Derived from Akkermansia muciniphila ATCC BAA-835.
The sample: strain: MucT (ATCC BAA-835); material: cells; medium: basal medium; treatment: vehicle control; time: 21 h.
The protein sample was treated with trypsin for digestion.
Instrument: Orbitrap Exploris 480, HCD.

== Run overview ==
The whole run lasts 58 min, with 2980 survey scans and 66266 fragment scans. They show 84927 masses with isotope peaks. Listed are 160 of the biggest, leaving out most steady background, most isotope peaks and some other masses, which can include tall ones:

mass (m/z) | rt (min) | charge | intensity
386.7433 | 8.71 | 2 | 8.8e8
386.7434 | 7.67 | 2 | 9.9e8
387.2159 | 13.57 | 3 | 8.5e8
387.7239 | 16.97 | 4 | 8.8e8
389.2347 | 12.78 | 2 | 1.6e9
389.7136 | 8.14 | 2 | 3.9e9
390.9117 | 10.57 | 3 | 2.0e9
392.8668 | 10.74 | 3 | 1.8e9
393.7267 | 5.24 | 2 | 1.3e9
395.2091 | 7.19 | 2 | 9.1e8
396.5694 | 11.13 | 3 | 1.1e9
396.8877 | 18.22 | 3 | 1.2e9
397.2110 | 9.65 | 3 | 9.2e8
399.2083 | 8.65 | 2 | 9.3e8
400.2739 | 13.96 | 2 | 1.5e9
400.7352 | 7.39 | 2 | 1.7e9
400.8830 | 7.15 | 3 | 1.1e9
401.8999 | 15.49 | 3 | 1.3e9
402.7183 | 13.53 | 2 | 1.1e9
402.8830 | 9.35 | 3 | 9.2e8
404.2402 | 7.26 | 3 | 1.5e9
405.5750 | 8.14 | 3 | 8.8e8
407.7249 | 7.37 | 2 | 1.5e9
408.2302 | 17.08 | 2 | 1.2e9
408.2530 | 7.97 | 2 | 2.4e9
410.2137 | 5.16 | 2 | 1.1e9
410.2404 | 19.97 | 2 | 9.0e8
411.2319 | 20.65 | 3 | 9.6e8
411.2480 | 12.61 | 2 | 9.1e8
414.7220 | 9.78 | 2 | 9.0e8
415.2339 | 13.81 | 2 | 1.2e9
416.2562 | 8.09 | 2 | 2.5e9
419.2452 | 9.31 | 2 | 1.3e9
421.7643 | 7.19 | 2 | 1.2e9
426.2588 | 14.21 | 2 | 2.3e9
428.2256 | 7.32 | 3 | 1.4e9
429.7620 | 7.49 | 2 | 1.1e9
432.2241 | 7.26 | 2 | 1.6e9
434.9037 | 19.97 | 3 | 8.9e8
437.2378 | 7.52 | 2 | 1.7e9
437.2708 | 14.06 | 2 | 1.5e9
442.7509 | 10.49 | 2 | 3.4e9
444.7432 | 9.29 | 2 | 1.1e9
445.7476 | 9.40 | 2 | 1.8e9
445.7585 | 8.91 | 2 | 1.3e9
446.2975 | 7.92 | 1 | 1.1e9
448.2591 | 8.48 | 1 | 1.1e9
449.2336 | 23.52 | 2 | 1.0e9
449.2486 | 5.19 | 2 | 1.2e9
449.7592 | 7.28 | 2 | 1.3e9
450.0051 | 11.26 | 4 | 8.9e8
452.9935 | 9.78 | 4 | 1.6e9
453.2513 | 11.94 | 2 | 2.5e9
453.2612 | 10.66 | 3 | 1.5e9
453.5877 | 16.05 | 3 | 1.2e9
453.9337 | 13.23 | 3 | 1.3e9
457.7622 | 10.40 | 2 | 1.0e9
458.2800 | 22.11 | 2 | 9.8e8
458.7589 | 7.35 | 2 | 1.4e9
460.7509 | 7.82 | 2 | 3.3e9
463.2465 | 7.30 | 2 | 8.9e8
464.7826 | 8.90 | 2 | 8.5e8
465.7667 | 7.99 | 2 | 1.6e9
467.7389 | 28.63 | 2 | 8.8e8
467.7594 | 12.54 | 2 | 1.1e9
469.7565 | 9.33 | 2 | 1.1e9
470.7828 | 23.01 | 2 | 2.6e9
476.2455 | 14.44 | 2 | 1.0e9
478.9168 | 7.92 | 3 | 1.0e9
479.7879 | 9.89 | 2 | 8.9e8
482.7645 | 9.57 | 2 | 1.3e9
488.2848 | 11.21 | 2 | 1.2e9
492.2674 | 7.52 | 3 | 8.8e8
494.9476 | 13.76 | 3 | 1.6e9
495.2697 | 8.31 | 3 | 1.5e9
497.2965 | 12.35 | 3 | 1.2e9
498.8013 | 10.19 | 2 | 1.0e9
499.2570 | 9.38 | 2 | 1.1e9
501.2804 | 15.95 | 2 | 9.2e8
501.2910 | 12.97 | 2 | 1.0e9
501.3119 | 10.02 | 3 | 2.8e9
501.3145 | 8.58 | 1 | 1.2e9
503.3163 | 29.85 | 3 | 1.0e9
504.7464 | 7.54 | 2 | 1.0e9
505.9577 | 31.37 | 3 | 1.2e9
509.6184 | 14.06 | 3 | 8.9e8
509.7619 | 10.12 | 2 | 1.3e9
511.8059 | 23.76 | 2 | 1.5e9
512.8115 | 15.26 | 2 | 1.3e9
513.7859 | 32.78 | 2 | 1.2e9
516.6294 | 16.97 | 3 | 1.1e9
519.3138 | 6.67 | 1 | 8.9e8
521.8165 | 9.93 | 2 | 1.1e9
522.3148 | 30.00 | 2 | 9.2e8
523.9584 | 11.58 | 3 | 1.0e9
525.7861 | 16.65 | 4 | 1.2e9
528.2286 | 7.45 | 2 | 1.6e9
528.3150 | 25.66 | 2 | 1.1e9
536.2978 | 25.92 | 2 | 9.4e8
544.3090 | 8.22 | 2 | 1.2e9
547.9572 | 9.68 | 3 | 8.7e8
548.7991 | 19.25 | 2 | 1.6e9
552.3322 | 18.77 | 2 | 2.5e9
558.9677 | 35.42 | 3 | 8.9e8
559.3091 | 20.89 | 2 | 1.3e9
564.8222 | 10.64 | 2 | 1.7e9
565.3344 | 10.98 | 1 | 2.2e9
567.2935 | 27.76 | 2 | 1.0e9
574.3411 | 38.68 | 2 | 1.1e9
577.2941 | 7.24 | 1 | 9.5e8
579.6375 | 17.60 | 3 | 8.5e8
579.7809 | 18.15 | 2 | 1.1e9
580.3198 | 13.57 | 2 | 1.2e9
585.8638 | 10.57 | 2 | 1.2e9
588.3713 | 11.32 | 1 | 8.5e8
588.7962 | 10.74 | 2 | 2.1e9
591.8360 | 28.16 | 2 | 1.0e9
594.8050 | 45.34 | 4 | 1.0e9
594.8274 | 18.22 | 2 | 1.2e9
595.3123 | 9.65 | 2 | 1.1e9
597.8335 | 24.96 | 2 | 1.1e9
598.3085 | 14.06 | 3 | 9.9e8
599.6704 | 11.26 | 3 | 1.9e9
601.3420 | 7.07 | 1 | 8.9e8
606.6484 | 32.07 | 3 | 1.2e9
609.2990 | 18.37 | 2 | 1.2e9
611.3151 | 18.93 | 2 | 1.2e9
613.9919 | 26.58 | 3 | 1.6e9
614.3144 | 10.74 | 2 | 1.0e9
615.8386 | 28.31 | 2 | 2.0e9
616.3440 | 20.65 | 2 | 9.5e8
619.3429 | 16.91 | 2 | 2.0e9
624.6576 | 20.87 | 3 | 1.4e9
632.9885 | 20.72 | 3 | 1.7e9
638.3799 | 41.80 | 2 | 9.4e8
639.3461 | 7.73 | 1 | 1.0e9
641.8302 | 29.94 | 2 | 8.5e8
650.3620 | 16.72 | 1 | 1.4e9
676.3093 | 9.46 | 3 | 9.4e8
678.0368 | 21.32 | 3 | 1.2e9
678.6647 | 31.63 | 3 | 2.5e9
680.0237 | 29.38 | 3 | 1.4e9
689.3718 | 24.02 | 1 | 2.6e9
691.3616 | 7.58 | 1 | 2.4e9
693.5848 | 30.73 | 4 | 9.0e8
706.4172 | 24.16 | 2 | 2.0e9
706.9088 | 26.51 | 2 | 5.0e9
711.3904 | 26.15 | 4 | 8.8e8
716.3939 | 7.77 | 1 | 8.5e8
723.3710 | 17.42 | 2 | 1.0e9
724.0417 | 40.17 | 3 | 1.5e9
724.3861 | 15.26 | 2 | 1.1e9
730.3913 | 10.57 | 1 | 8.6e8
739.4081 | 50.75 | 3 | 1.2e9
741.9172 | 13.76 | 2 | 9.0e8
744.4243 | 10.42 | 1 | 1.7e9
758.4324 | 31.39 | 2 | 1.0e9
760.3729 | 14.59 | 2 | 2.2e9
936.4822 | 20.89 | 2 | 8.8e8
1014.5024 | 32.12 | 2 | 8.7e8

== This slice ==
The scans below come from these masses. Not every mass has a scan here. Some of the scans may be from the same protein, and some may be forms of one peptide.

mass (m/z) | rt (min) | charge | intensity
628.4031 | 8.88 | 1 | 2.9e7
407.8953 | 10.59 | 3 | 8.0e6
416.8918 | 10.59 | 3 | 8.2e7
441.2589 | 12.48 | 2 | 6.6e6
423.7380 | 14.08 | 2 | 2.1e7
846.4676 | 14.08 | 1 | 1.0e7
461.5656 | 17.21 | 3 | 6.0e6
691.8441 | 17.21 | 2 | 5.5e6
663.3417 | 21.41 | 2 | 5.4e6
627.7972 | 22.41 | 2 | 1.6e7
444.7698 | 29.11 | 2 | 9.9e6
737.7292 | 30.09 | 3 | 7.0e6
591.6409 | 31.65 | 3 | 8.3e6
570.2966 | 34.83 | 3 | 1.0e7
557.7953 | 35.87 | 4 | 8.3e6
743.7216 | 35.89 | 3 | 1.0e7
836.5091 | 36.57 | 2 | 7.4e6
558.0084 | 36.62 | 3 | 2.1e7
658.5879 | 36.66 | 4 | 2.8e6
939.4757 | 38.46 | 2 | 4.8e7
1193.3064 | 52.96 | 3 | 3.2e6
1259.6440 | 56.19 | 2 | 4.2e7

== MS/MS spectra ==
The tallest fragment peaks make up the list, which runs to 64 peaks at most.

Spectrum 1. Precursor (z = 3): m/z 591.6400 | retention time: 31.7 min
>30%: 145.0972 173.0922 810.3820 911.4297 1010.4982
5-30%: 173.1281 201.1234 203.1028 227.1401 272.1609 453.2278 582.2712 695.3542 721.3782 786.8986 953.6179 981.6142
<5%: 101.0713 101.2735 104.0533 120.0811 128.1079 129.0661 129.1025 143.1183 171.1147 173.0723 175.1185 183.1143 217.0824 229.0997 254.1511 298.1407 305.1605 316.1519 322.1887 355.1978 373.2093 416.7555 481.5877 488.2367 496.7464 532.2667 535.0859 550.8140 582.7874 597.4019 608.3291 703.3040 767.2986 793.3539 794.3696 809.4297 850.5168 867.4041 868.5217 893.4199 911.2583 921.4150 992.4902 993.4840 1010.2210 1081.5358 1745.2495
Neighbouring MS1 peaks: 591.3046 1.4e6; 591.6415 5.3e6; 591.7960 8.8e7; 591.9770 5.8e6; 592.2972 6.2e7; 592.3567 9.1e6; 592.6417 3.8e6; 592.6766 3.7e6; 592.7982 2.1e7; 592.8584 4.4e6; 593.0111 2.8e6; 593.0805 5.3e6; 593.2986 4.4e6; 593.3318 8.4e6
Peak identities: b2 at 201.12 | a2 at 173.13 | y12^2 at 721.38 | y13^2 at 786.90 | y1 at 175.12 | b2-18 at 183.11 | y9^2 at 550.81 | y10^2 at 608.33 | immonium M at 104.05
Candidate: TVMPEDVERMVPLTR
Reliability: 0.70
Further peaks fit a co-eluting peptide: TAVTDIEMFR (2+), giving b2 at 173.09 | b3 at 272.16 | y2 at 322.19 | b4 at 373.21 | y3 at 453.23 | b5 at 488.24 | y4 at 582.27 | y5 at 695.35 | y6 at 810.38 | y7 at 911.43 | y8 at 1010.50 | y9 at 1081.54

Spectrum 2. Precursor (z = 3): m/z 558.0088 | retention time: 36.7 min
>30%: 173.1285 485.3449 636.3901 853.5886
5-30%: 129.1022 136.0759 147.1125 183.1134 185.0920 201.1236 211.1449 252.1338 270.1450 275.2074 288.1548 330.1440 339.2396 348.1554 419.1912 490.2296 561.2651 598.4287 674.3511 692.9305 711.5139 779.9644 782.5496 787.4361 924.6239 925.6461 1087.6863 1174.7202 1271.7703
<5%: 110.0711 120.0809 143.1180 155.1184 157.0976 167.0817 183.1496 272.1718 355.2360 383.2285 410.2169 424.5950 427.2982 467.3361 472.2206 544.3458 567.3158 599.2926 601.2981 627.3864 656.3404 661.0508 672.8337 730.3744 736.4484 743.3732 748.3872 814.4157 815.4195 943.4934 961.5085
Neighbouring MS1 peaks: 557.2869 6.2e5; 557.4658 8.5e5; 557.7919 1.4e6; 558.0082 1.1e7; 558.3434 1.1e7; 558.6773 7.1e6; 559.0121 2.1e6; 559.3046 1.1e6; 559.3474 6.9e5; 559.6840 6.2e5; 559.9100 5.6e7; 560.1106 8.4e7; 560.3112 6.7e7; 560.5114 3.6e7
Peak identities: y12^2 at 636.39 | y4 at 485.34 | a2 at 173.13 | y8 at 853.59 | b3-18 at 270.15 | y7 at 782.55 | y9 at 924.62 | y12 at 1271.77 | b2 at 201.12 | y5 at 598.43 | y6 at 711.51 | y10 at 1087.69 | y1-18 at 129.10 | y11 at 1174.72 | immonium Y at 136.08 | PSYA internal at 419.19 | PLK internal at 339.24 | PS internal at 185.09 | PSY internal at 348.16 | y15^2 at 779.96 | y2 at 275.21 | PSYAAA internal at 561.27 | PSYAA internal at 490.23 | PSY-18 internal at 330.14 | y13^2 at 692.93 | b3 at 288.15 | y1 at 147.11 | b2-18 at 183.11 | LP internal at 211.14 | y12-18^2 at 627.39 | y14^2 at 736.45 | b4-18 at 383.23 | PS-28 internal at 157.10 | y10^2 at 544.35 | b7-18 at 730.37 | PS-18 internal at 167.08 | b10-18 at 943.49 | b7 at 748.39 | y4-18 at 467.34 | LP-28 internal at 183.15 | b6-18 at 567.32 | y8^2 at 427.30
Candidate: ISSLPSYAAALIPLKK
Reliability: 0.99

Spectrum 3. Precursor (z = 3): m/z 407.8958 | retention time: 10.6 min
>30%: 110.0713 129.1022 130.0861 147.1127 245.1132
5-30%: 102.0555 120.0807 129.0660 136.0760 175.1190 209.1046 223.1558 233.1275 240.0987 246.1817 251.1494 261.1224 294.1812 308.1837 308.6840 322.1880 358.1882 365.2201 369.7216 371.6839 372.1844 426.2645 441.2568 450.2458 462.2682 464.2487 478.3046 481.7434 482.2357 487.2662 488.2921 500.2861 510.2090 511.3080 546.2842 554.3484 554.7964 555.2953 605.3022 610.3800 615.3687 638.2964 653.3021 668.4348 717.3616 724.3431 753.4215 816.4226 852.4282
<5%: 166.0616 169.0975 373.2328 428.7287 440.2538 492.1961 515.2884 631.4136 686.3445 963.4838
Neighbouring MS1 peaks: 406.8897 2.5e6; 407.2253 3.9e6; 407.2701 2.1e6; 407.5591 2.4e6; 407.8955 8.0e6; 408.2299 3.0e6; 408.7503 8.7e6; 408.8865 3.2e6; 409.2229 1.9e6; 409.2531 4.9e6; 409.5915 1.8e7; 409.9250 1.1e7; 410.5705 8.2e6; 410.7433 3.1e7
Peak identities: y1-18 at 129.10 | y1 at 147.11 | y1-17 at 130.09 | y9^2 isotope at 555.30 | y9^2 at 554.80 | b8-17^2 at 464.25 | y8-17^2 at 482.24 | y8-18^2 at 481.74 | y2-17 at 261.12 | y7 at 852.43 | y4 at 510.21 | y9-17^2 at 546.28 | y5 at 638.30 | immonium E at 102.06 | y4-18 at 492.20
Candidate: LKQTLKECMK
Reliability: 0.99

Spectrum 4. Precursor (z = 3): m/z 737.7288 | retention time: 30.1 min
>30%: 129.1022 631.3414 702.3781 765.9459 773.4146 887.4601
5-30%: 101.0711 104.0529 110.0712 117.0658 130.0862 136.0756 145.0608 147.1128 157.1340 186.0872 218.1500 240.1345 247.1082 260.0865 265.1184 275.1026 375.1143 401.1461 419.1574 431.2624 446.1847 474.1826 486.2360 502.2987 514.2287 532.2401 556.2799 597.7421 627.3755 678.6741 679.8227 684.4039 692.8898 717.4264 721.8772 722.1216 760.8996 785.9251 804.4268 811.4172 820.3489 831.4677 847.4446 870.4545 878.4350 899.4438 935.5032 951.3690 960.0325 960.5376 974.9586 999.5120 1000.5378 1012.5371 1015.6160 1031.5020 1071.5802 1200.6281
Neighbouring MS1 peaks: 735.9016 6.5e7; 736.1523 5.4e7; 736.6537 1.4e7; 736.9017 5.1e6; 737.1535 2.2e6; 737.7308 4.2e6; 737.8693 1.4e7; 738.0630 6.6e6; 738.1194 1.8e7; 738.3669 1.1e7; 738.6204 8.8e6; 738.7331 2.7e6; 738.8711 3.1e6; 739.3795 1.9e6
Peak identities: y14^2 at 765.95 | y1-18 at 129.10 | a2 at 265.12 | y15^2 at 831.47 | y4-17 at 502.30 | y1 at 147.11 | y6 at 717.43 | b4-18 at 419.16 | y18^2 isotope at 960.54 | immonium Y at 136.08 | immonium M at 104.05 | y1-17 at 130.09 | b2-18 at 275.10 | y18^2 at 960.03 | immonium H at 110.07 | b5-18 at 532.24
Candidate: EYGSLMPPAHILNAPTKLMK
Reliability: 0.90
Further peaks fit a co-eluting peptide: SGDDVM(+15.99)KAMQDALKNKEALNAAEANVAK (4+), giving b2 at 145.06 | y2 at 218.15 | b3 at 260.09 | b4 at 375.11 | y4 at 431.26 | b5 at 474.18 | y6 at 631.34 | y7 at 702.38 | y8 at 773.41 | b8 at 820.35 | y9 at 887.46 | y10 at 1000.54 | y11 at 1071.58 | y12 at 1200.63

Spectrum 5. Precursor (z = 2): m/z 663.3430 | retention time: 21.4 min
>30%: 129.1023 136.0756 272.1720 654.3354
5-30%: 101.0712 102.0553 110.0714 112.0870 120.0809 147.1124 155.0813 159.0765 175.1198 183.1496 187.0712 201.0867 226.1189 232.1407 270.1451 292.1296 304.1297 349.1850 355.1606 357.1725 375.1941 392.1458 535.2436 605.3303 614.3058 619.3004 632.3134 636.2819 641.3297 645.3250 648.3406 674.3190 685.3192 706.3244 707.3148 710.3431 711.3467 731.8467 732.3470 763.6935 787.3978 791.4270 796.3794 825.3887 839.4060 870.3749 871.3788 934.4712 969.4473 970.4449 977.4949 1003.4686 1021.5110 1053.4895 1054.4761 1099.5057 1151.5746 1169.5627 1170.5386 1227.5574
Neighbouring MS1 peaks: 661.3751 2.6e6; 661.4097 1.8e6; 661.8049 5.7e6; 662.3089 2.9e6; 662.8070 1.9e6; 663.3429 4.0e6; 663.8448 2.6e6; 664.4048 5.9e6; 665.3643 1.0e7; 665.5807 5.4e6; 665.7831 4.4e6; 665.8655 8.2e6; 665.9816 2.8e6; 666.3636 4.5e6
Peak identities: p-18^2 at 654.34 | y1 at 175.12 | immonium F at 120.08 | y9-17 at 1021.51 | y7-17 at 787.40 | y8-17 at 934.47 | b9 at 977.49 | y5 at 535.24 | b11 at 1151.57 | b7 at 791.43 | y6-17 at 674.32 | b4-18 at 357.17 | immonium E at 102.06 | y3 at 349.19 | b4 at 375.19 | immonium R-17 at 112.09 | b3-18 at 270.15
Candidate: SSISFLRGESSR
Reliability: 0.90

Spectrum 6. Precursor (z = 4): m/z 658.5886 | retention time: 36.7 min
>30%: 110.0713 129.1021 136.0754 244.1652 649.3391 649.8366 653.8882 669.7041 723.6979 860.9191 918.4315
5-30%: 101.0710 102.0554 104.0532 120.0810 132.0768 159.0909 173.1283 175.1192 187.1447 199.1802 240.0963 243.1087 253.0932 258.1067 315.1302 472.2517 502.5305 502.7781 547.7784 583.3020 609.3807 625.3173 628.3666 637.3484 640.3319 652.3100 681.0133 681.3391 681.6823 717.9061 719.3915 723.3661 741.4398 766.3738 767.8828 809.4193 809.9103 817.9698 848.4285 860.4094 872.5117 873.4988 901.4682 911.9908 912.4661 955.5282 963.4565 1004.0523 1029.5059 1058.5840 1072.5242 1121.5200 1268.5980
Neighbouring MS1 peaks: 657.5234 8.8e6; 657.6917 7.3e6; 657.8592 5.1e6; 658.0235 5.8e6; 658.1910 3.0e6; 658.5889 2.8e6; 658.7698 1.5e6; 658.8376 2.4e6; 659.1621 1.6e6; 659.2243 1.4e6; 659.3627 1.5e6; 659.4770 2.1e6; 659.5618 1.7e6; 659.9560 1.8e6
Peak identities: immonium H at 110.07 | y1-18 at 129.10 | immonium F at 120.08 | y6 at 719.39 | y16^2 at 901.47 | y14^2 at 809.42 | y7 at 848.43 | immonium Q at 101.07 | y11 at 1268.60 | b4-18 at 315.13 | immonium E at 102.06 | y10 at 1121.52 | immonium M at 104.05 | y8 at 963.46 | y18^2 at 1029.51
Candidate: GSSTLQQQAIHLVFGTDEGMVREK
Reliability: 0.90

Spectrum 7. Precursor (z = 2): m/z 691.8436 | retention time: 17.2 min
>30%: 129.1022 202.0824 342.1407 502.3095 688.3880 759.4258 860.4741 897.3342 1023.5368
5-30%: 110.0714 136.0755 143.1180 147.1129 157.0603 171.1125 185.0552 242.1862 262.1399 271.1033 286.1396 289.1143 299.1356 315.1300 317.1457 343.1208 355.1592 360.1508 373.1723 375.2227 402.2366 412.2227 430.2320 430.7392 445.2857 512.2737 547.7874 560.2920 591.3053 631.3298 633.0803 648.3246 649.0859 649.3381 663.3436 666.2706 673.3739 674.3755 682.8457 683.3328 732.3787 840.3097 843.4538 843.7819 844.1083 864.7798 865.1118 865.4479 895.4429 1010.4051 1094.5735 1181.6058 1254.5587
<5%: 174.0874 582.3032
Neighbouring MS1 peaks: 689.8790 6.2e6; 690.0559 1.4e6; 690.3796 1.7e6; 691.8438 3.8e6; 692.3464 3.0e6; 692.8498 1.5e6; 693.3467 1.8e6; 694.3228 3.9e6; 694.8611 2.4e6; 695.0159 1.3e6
Peak identities: y8 at 860.47 | y9 at 1023.54 | y6 at 688.39 | y7 at 759.43 | y5 at 502.31 | b2 at 202.08 | b4-18 at 342.14 | y1-18 at 129.10 | y10 at 1094.57 | y11 at 1181.61 | b3-18 at 271.10 | b3 at 289.11 | y11^2 at 591.31 | b4 at 360.15 | p-17^2 at 683.33 | immonium Y at 136.08 | y1 at 147.11 | y10^2 at 547.79 | y8-17 at 843.45 | y9^2 at 512.27 | b4-17 at 343.12 | b2-17 at 185.06 | y8^2 at 430.74 | y4 at 445.29 | y12^2 at 648.32 | y11-18^2 at 582.30 | a2 at 174.09
Candidate: SNSAYTAWGAARK
Reliability: 0.99

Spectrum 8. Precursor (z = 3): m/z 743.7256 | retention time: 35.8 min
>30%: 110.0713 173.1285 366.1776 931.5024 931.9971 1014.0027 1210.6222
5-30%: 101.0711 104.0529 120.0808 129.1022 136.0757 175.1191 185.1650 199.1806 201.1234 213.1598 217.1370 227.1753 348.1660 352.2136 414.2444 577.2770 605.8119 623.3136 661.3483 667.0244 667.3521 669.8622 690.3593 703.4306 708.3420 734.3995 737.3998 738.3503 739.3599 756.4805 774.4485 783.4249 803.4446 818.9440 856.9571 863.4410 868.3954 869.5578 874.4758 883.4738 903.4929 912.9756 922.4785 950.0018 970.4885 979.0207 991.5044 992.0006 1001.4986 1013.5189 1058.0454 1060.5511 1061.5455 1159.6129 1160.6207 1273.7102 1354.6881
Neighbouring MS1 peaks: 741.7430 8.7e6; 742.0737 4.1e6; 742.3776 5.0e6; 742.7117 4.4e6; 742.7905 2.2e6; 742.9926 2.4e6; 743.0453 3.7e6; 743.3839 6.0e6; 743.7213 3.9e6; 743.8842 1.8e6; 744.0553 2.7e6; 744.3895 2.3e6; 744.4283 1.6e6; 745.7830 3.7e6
Peak identities: y10 at 1210.62 | y17^2 at 1001.50 | a2 at 199.18 | y1 at 175.12 | immonium F at 120.08 | b17^2 at 992.00 | b2 at 227.18 | y11-17^2 at 661.35 | y14^2 at 856.96 | y15-18^2 at 883.47 | y10^2 at 605.81 | y13^2 at 783.42 | y18^2 at 1058.05 | y11^2 at 669.86 | y16^2 at 950.00 | y5 at 623.31
Candidate: LLCDAFNLKPTNFKEFTAR as its M+1 isotope
Reliability: 0.99

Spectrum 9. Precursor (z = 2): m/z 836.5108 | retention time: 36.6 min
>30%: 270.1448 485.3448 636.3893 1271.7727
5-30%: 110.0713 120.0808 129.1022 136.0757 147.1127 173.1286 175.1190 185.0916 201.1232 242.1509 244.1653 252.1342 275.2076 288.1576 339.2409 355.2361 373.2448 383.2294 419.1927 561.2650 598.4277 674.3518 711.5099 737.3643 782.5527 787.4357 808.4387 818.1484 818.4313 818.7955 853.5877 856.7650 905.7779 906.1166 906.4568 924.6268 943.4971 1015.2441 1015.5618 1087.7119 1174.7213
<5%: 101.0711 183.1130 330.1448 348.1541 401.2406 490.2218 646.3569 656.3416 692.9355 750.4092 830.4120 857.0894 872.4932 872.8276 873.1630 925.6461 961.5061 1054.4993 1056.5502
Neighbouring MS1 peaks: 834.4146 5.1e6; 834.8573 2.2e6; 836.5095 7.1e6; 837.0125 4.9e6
The same neutral mass as scan 2, in a different charge state and at about the same time. Shared peaks include that scan's y6, y7, y8, y9, y11, y12, y12^2 and y13^2.
Peak identities: y12 at 1271.77 | b3-18 at 270.14 | y4 at 485.34 | y12^2 at 636.39 | y1-18 at 129.10 | b3 at 288.16 | y9 at 924.63 | a4 at 373.24 | immonium Y at 136.08 | y8 at 853.59 | b4-18 at 383.23 | b2 at 201.12 | y11 at 1174.72 | a2 at 173.13 | y7 at 782.55 | y5 at 598.43 | PSYAAA internal at 561.27 | PLK internal at 339.24 | PS internal at 185.09 | PSYA internal at 419.19 | y2 at 275.21 | y1 at 147.11 | y6 at 711.51 | b10-18 at 943.50 | b2-18 at 183.11 | y13^2 at 692.94 | b4 at 401.24 | PSY internal at 348.15 | b10 at 961.51 | PSY-18 internal at 330.14
Candidate: ISSLPSYAAALIPLKK
Reliability: 0.99

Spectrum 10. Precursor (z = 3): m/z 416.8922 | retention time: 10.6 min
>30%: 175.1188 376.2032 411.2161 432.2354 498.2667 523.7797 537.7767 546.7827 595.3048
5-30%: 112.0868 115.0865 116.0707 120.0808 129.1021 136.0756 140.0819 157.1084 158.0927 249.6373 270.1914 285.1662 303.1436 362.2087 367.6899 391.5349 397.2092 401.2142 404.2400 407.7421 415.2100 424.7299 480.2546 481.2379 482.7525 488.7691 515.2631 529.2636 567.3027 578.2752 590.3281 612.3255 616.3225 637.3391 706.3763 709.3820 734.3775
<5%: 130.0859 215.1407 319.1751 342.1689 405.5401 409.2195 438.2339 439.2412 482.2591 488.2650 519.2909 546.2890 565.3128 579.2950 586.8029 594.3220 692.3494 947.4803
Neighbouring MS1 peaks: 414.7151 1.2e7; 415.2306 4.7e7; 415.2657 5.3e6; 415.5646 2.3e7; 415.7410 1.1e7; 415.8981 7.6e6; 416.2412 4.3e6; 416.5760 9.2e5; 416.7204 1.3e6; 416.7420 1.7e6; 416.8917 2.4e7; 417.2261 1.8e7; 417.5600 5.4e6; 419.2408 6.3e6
Peak identities: y4 at 498.27 | p-17^3 at 411.22 | y1 at 175.12 | b5^2 at 376.20 | y8^2 at 546.78 | b8^2 at 537.78 | b3 at 432.24 | immonium Y at 136.08 | y3 at 401.21 | y4^2 at 249.64 | immonium R-17 at 112.09 | y7^2 at 482.75 | b5-17 at 734.38 | b2 at 285.17 | b6^2 at 424.73 | b4-17 at 578.28 | y4-17 at 481.24 | b5-17^2 at 367.69 | y1-18 at 157.11 | b8-17^2 at 529.26 | immonium F at 120.08 | a3 at 404.24 | b3-17 at 415.21 | y1-17 at 158.09 | y4-18 at 480.25 | y5-17 at 637.34 | y6^2 at 409.22 | y5-17^2 at 319.18 | y7-17 at 947.48
Candidate: RQFYRPPER
Reliability: 0.99

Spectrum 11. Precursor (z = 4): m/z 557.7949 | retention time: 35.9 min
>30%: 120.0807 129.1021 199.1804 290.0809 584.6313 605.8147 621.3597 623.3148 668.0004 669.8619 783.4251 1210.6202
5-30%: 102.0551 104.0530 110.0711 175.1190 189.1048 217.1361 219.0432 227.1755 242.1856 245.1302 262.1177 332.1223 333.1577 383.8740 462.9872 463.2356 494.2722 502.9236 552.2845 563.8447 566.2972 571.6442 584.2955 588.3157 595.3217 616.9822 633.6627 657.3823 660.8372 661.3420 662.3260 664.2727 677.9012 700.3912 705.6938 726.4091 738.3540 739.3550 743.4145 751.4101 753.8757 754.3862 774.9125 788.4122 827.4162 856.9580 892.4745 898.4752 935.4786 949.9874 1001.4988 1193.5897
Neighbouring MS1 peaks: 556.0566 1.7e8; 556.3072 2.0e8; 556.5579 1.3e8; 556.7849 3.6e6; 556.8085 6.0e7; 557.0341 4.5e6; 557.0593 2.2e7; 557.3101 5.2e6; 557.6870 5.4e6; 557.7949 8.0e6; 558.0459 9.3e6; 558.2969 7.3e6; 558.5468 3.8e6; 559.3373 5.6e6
Peak identities: a2 at 199.18 | y17^3 at 668.00 | immonium F at 120.08 | y10 at 1210.62 | y5 at 623.31 | y10^2 at 605.81 | y11^2 at 669.86 | y13^2 at 783.43 | CDA internal at 290.08 | y15^3 at 595.32 | y4 at 494.27 | y14^2 at 856.96 | b2 at 227.18 | y1 at 175.12 | y6 at 751.41 | y16^3 at 633.66 | CD internal at 219.04 | y18^3 at 705.69 | y14^3 at 571.64 | y12^2 at 726.41 | y17^2 at 1001.50 | y11-17^2 at 661.34 | y13-17^2 at 774.91 | FN internal at 262.12 | y16^2 at 949.99 | FKEF internal at 552.28 | y15^2 at 892.47 | immonium E at 102.06 | PTNFK internal at 588.32 | AFN internal at 333.16 | LK internal at 242.19 | y7 at 898.48 | y10-17 at 1193.59
Candidate: LLCDAFNLKPTNFKEFTAR
Reliability: 0.99

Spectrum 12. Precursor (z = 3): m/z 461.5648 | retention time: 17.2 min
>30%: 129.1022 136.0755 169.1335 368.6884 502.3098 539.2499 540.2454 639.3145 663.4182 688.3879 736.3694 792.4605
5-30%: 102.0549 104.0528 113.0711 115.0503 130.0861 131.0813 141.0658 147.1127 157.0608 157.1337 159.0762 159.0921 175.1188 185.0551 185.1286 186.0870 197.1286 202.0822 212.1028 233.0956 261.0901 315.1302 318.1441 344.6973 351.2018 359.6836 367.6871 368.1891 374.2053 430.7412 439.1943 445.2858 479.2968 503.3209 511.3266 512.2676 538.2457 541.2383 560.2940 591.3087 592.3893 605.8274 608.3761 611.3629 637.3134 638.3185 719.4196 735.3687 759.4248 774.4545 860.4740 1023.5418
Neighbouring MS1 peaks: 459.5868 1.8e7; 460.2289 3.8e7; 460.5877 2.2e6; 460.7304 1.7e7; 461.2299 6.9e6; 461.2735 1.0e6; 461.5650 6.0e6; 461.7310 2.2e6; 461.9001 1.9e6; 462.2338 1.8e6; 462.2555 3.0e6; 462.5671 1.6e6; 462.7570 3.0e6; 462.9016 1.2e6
Same neutral mass as scan 7, at another charge and at about the same time. The peaks in common include that scan's y5, y6, y7, y8, y8^2, y9, y9^2 and y11^2.
Peak identities: y5 at 502.31 | y1-18 at 129.10 | y6 at 688.39 | immonium Y at 136.08 | y7 at 759.42 | immonium W at 159.09 | b2 at 202.08 | y8 at 860.47 | y1 at 147.11 | y9^2 at 512.27 | b2-17 at 185.06 | y1-17 at 130.09 | y8^2 at 430.74 | y6^2 at 344.70 | y11^2 at 591.31 | y4 at 445.29 | y9 at 1023.54
Candidate: SNSAYTAWGAARK
Reliability: 0.99
Further peaks fit a co-eluting peptide: MEALKGFK (2+), giving b2 at 261.09 | y3 at 351.20 | y4 at 479.30 | y6 at 663.42 | y7 at 792.46

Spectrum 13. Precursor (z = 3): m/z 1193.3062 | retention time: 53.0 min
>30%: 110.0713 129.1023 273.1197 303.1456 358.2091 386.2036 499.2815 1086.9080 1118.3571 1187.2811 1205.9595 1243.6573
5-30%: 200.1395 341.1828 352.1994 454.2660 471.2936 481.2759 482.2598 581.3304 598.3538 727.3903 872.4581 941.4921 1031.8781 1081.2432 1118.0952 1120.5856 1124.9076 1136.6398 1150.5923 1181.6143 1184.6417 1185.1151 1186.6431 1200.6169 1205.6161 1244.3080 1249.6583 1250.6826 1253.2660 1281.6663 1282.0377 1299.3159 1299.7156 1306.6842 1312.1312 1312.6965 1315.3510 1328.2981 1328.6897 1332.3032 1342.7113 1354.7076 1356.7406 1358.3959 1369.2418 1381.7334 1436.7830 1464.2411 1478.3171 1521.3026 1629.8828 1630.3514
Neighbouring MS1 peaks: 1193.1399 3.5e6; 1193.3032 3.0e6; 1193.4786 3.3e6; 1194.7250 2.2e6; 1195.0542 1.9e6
Peak identities: nothing assigned
Candidate: unassigned

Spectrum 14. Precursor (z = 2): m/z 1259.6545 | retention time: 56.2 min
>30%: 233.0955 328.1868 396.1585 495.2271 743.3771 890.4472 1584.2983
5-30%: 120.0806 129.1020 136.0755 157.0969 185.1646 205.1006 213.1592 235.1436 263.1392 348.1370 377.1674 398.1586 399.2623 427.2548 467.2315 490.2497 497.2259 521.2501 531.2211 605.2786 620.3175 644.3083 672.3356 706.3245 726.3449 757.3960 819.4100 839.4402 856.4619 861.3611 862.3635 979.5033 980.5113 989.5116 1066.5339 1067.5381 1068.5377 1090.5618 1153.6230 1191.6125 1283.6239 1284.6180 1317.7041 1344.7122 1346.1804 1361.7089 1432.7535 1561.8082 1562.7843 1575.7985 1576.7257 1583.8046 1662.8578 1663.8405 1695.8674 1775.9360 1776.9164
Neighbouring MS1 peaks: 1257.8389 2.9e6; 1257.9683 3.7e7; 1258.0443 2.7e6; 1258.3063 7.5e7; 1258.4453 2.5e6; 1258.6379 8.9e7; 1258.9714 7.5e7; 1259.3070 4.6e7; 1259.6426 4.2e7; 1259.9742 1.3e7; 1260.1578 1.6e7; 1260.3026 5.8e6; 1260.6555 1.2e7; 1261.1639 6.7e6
Peak identities: y8 at 890.45 | b3 at 328.19 | b7 at 743.38 | y13 at 1361.71 | y6 at 706.32 | b10-18 at 1068.54 | y3 at 377.17 | y11 at 1191.61 | y7 at 819.41 | y14 at 1432.75 | b4 at 427.25 | y16 at 1662.86 | y5 at 605.28 | y10 at 1090.56 | a4 at 399.26 | b7-17 at 726.34 | y4 at 490.25 | b8 at 856.46 | y15 at 1561.81 | y9 at 989.51 | a2 at 185.16 | b2 at 213.16 | y17 at 1775.94 | b8-17 at 839.44 | b6 at 672.34
Candidate: VIDVMNALTEAGITTVALTDLKDD
Reliability: 0.99

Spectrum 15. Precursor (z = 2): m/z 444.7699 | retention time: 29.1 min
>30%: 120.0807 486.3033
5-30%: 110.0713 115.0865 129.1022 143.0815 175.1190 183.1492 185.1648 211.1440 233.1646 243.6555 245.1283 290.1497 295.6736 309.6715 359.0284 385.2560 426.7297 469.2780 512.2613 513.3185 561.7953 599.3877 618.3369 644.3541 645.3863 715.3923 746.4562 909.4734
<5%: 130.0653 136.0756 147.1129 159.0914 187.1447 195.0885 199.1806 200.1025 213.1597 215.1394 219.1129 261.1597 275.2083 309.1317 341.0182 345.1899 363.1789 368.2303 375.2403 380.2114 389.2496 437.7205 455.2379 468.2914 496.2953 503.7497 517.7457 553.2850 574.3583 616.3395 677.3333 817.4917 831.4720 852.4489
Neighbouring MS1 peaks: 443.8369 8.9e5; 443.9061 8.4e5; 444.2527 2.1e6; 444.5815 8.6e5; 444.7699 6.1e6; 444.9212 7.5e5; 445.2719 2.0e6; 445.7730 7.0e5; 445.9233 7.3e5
Peak identities: y4 at 486.30 | immonium F at 120.08 | IP-28 internal at 183.15 | y6 at 746.46 | b3 at 290.15 | y5 at 599.39 | y1 at 175.12 | FI-28 internal at 233.16 | a2 at 115.09 | y4^2 at 243.66 | b2 at 143.08 | IP internal at 211.14 | y4-17 at 469.28 | y4-18 at 468.29 | FI internal at 261.16 | AF internal at 219.11 | y3 at 389.25 | TL-28 internal at 187.14 | TL internal at 215.14 | y7 at 817.49
Candidate: AAFIPTLR
Reliability: 0.99

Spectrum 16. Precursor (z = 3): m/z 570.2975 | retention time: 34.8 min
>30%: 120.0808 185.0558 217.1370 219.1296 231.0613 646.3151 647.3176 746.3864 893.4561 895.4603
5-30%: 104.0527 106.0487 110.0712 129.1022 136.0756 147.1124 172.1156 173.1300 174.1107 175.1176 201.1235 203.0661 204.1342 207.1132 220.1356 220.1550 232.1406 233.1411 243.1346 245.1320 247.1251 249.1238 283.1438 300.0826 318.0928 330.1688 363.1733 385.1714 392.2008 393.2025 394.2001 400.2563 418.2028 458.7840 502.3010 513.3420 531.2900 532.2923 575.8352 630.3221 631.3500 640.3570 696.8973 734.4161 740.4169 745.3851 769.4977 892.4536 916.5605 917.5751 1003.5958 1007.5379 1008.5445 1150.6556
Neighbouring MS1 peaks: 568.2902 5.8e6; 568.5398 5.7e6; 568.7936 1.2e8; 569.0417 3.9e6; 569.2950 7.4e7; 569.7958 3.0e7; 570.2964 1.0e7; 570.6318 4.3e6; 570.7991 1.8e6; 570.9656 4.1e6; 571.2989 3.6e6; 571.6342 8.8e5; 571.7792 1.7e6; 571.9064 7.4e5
Peak identities: nothing assigned
Candidate: no reliable match
A peptide near this m/z would explain some peaks: MIFVDLADGR (2+), giving y1 at 175.12 | y2 at 232.14 | b2 at 245.13 | b3 at 392.20 | y4 at 418.20 | y5 at 531.29 | y6 at 646.32 | y7 at 745.39 | y8 at 892.45

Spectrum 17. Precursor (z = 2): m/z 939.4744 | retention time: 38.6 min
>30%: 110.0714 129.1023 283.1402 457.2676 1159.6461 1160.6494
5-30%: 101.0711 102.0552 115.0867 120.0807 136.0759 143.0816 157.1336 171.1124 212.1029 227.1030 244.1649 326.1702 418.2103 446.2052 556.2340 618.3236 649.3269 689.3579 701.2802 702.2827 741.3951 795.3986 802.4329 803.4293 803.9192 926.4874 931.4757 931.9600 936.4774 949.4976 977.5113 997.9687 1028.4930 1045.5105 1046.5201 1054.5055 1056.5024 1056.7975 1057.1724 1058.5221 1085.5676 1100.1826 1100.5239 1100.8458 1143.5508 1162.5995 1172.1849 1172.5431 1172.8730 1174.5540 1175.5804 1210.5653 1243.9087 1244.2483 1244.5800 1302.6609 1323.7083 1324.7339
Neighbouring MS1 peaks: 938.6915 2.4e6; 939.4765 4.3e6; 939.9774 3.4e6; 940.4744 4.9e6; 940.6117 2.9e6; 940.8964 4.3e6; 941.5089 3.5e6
Peak identities: y11 at 1159.65 | y1-18 at 129.10 | b11-17 at 1172.54 | y7 at 689.36 | b7-17 at 702.28 | immonium Y at 136.08 | immonium F at 120.08 | b7-18 at 701.28 | y8 at 802.43 | y6 at 618.32 | y9 at 949.50 | immonium Q at 101.07 | b6 at 556.23
Candidate: DGTPNAYPLFLAAQNASK
Reliability: 0.90

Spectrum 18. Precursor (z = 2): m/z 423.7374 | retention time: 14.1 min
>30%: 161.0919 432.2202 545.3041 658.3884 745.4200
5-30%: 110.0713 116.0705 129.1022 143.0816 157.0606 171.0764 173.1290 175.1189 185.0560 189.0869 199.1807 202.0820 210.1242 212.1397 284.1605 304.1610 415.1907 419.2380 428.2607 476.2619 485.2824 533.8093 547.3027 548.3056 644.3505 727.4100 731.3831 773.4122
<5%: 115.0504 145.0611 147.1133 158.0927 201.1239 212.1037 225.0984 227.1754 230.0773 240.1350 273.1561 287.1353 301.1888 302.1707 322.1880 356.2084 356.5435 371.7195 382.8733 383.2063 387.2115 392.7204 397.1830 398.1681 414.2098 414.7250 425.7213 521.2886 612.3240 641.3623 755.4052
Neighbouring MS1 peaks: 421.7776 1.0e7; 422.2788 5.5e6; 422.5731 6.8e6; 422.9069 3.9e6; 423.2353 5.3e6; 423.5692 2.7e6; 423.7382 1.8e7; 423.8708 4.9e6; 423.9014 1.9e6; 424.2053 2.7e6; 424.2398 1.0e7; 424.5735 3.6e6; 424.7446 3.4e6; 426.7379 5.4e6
Peak identities: y4 at 545.30 | y5 at 658.39 | y3 at 432.22 | y6 at 745.42 | a2 at 161.09 | b2 at 189.09 | y1 at 175.12 | b3-18 at 284.16 | LI-28 internal at 199.18 | SL-28 internal at 173.13 | y2 at 304.16 | y3-17 at 415.19 | b2-18 at 171.08 | y6-18 at 727.41 | SL internal at 201.12 | y3-18 at 414.21 | b3 at 302.17 | y4^2 at 273.16 | y2-17 at 287.14 | y1-17 at 158.09 | LI internal at 227.18 | y5-17 at 641.36
Candidate: TSLIQER
Reliability: 0.99

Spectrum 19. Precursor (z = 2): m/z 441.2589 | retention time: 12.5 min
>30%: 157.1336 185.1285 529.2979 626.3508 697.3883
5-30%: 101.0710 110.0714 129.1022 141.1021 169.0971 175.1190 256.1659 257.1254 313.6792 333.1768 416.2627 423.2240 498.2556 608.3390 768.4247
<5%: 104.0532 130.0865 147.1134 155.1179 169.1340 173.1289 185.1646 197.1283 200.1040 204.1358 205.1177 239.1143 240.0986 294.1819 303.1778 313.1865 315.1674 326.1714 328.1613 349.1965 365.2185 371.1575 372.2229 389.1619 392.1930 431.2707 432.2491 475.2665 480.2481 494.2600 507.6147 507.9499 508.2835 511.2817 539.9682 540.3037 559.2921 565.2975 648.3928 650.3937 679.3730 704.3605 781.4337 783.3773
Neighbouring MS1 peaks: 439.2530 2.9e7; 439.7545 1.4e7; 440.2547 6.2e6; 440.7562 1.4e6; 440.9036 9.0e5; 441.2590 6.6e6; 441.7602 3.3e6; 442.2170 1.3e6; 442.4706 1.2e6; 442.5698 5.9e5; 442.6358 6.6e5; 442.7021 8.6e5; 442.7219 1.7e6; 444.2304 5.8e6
Peak identities: y6 at 626.35 | b2 at 185.13 | y5 at 529.30 | y7 at 697.39 | a2 at 157.13 | y8 at 768.42 | y6^2 at 313.68 | y1-18 at 129.10 | PPVE internal at 423.22 | AP internal at 169.10 | AP-28 internal at 141.10 | b3 at 256.17 | y6-18 at 608.34 | y3 at 333.18 | y4 at 432.25 | PPV internal at 294.18 | y2 at 204.14 | PVE internal at 326.17 | PV internal at 197.13 | y1 at 147.11 | y3-18 at 315.17 | y7^2 at 349.20 | y7-18 at 679.37 | PPVEG internal at 480.25 | PV-28 internal at 169.13 | APPV internal at 365.22 | y1-17 at 130.09
Candidate: IAAPPVEGK
Reliability: 0.99

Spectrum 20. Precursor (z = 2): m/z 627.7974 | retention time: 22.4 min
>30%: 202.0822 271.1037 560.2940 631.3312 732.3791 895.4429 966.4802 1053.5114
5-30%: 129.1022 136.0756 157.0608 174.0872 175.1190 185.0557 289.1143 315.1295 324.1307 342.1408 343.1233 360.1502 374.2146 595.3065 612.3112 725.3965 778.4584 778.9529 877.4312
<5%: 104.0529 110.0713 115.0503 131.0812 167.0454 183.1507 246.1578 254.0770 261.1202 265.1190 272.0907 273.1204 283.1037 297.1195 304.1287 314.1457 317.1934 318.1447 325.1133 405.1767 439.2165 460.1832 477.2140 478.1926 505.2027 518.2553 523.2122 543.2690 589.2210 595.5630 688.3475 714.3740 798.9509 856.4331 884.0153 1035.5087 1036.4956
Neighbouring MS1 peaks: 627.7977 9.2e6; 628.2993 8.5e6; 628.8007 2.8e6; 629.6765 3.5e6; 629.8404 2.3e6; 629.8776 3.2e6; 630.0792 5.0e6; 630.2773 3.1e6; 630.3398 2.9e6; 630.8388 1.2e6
Compared with scan 12, this peptide measures about 128.09 Da lighter. Shared peaks include scan 12's b2. Moved by the same mass: scan 12's y4 to 317.19 (y3 here), y5 to 374.21 (y4 here), y6 to 560.29 (y5 here), y7 to 631.33 (y6 here), y8 to 732.38 (y7 here).
Peak identities: y7 at 732.38 | y8 at 895.44 | y10 at 1053.51 | y6 at 631.33 | b2 at 202.08 | y5 at 560.29 | y9 at 966.48 | b3-18 at 271.10 | y4 at 374.21 | b4-18 at 342.14 | b3 at 289.11 | immonium Y at 136.08 | y1 at 175.12 | b4-17 at 343.12 | b2-17 at 185.06 | y8-18 at 877.43 | b4 at 360.15 | a2 at 174.09 | b3-17 at 272.09 | y10-18 at 1035.51 | y5-17 at 543.27 | y2 at 246.16 | y3 at 317.19 | y7-18 at 714.37 | y10-18^2 at 518.26 | NSA internal at 273.12 | YT internal at 265.12 | a3 at 261.12 | b5-18 at 505.20 | b5 at 523.21 | y8-18^2 at 439.22
Candidate: SNSAYTAWGAAR
Reliability: 0.99

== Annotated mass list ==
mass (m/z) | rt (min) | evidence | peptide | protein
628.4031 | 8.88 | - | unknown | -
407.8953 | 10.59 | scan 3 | LKQTLKECMK | DNA polymerase III, delta subunit (B2UQA9)
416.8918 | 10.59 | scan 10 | RQFYRPPER | Replication-associated recombination protein A (B2UM42)
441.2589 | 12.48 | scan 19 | IAAPPVEGK | UPF0235 protein Amuc_1458 (B2UL07)
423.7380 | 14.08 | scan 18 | TSLIQER | Biopolymer transport protein ExbD/TolR (B2UP14)
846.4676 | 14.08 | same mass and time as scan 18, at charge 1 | TSLIQER | Biopolymer transport protein ExbD/TolR (B2UP14)
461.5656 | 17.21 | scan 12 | SNSAYTAWGAARK | Replication-associated recombination protein A (B2UM42)
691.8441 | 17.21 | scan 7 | SNSAYTAWGAARK | Replication-associated recombination protein A (B2UM42)
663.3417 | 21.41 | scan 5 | SSISFLRGESSR | UPF0235 protein Amuc_1458 (B2UL07)
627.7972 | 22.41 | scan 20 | SNSAYTAWGAAR | Replication-associated recombination protein A (B2UM42)
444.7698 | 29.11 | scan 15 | AAFIPTLR | DNA polymerase III, delta subunit (B2UQA9)
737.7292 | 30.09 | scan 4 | EYGSLMPPAHILNAPTKLMK | Replication-associated recombination protein A (B2UM42)
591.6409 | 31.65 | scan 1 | TVMPEDVERMVPLTR (uncertain) | DNA polymerase III, delta subunit (B2UQA9), if the peptide is right
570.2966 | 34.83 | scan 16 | unknown | -
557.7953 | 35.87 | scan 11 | LLCDAFNLKPTNFKEFTAR | DNA polymerase III, delta subunit (B2UQA9)
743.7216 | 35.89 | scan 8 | LLCDAFNLKPTNFKEFTAR as its M+1 isotope | DNA polymerase III, delta subunit (B2UQA9)
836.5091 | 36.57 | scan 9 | ISSLPSYAAALIPLKK | DNA polymerase III, delta subunit (B2UQA9)
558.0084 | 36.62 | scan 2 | ISSLPSYAAALIPLKK | DNA polymerase III, delta subunit (B2UQA9)
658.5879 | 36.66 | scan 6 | GSSTLQQQAIHLVFGTDEGMVREK | DNA polymerase III, delta subunit (B2UQA9)
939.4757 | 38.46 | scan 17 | DGTPNAYPLFLAAQNASK | DNA polymerase III, delta subunit (B2UQA9)
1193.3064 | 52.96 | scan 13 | unknown | -
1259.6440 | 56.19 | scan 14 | VIDVMNALTEAGITTVALTDLKDD | Biopolymer transport protein ExbD/TolR (B2UP14)

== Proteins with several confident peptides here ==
- Scans 2, 3, 6, 8, 9, 11, 15 and 17: 6 peptides of DNA polymerase III, delta subunit (Amuc_0811, B2UQA9). These scans cover residues 21-44, 281-288, 295-347 and 353-362 of its 387 residues. Scan 1 may belong here too.
- Scans 4, 7, 10, 12 and 20: 4 peptides of Replication-associated recombination protein A (Amuc_1668, B2UM42). These scans cover residues 343-355, 359-378 and 409-417 of its 463 residues.
- Scans 5 and 19: 2 peptides of UPF0235 protein Amuc_1458 (Amuc_1458, B2UL07). These scans cover residues 33-41 and 59-70 of its 96 residues.
- Scans 14 and 18: 2 peptides of Biopolymer transport protein ExbD/TolR (Amuc_0546, B2UP14). These scans cover residues 37-43 and 129-152 of its 152 residues.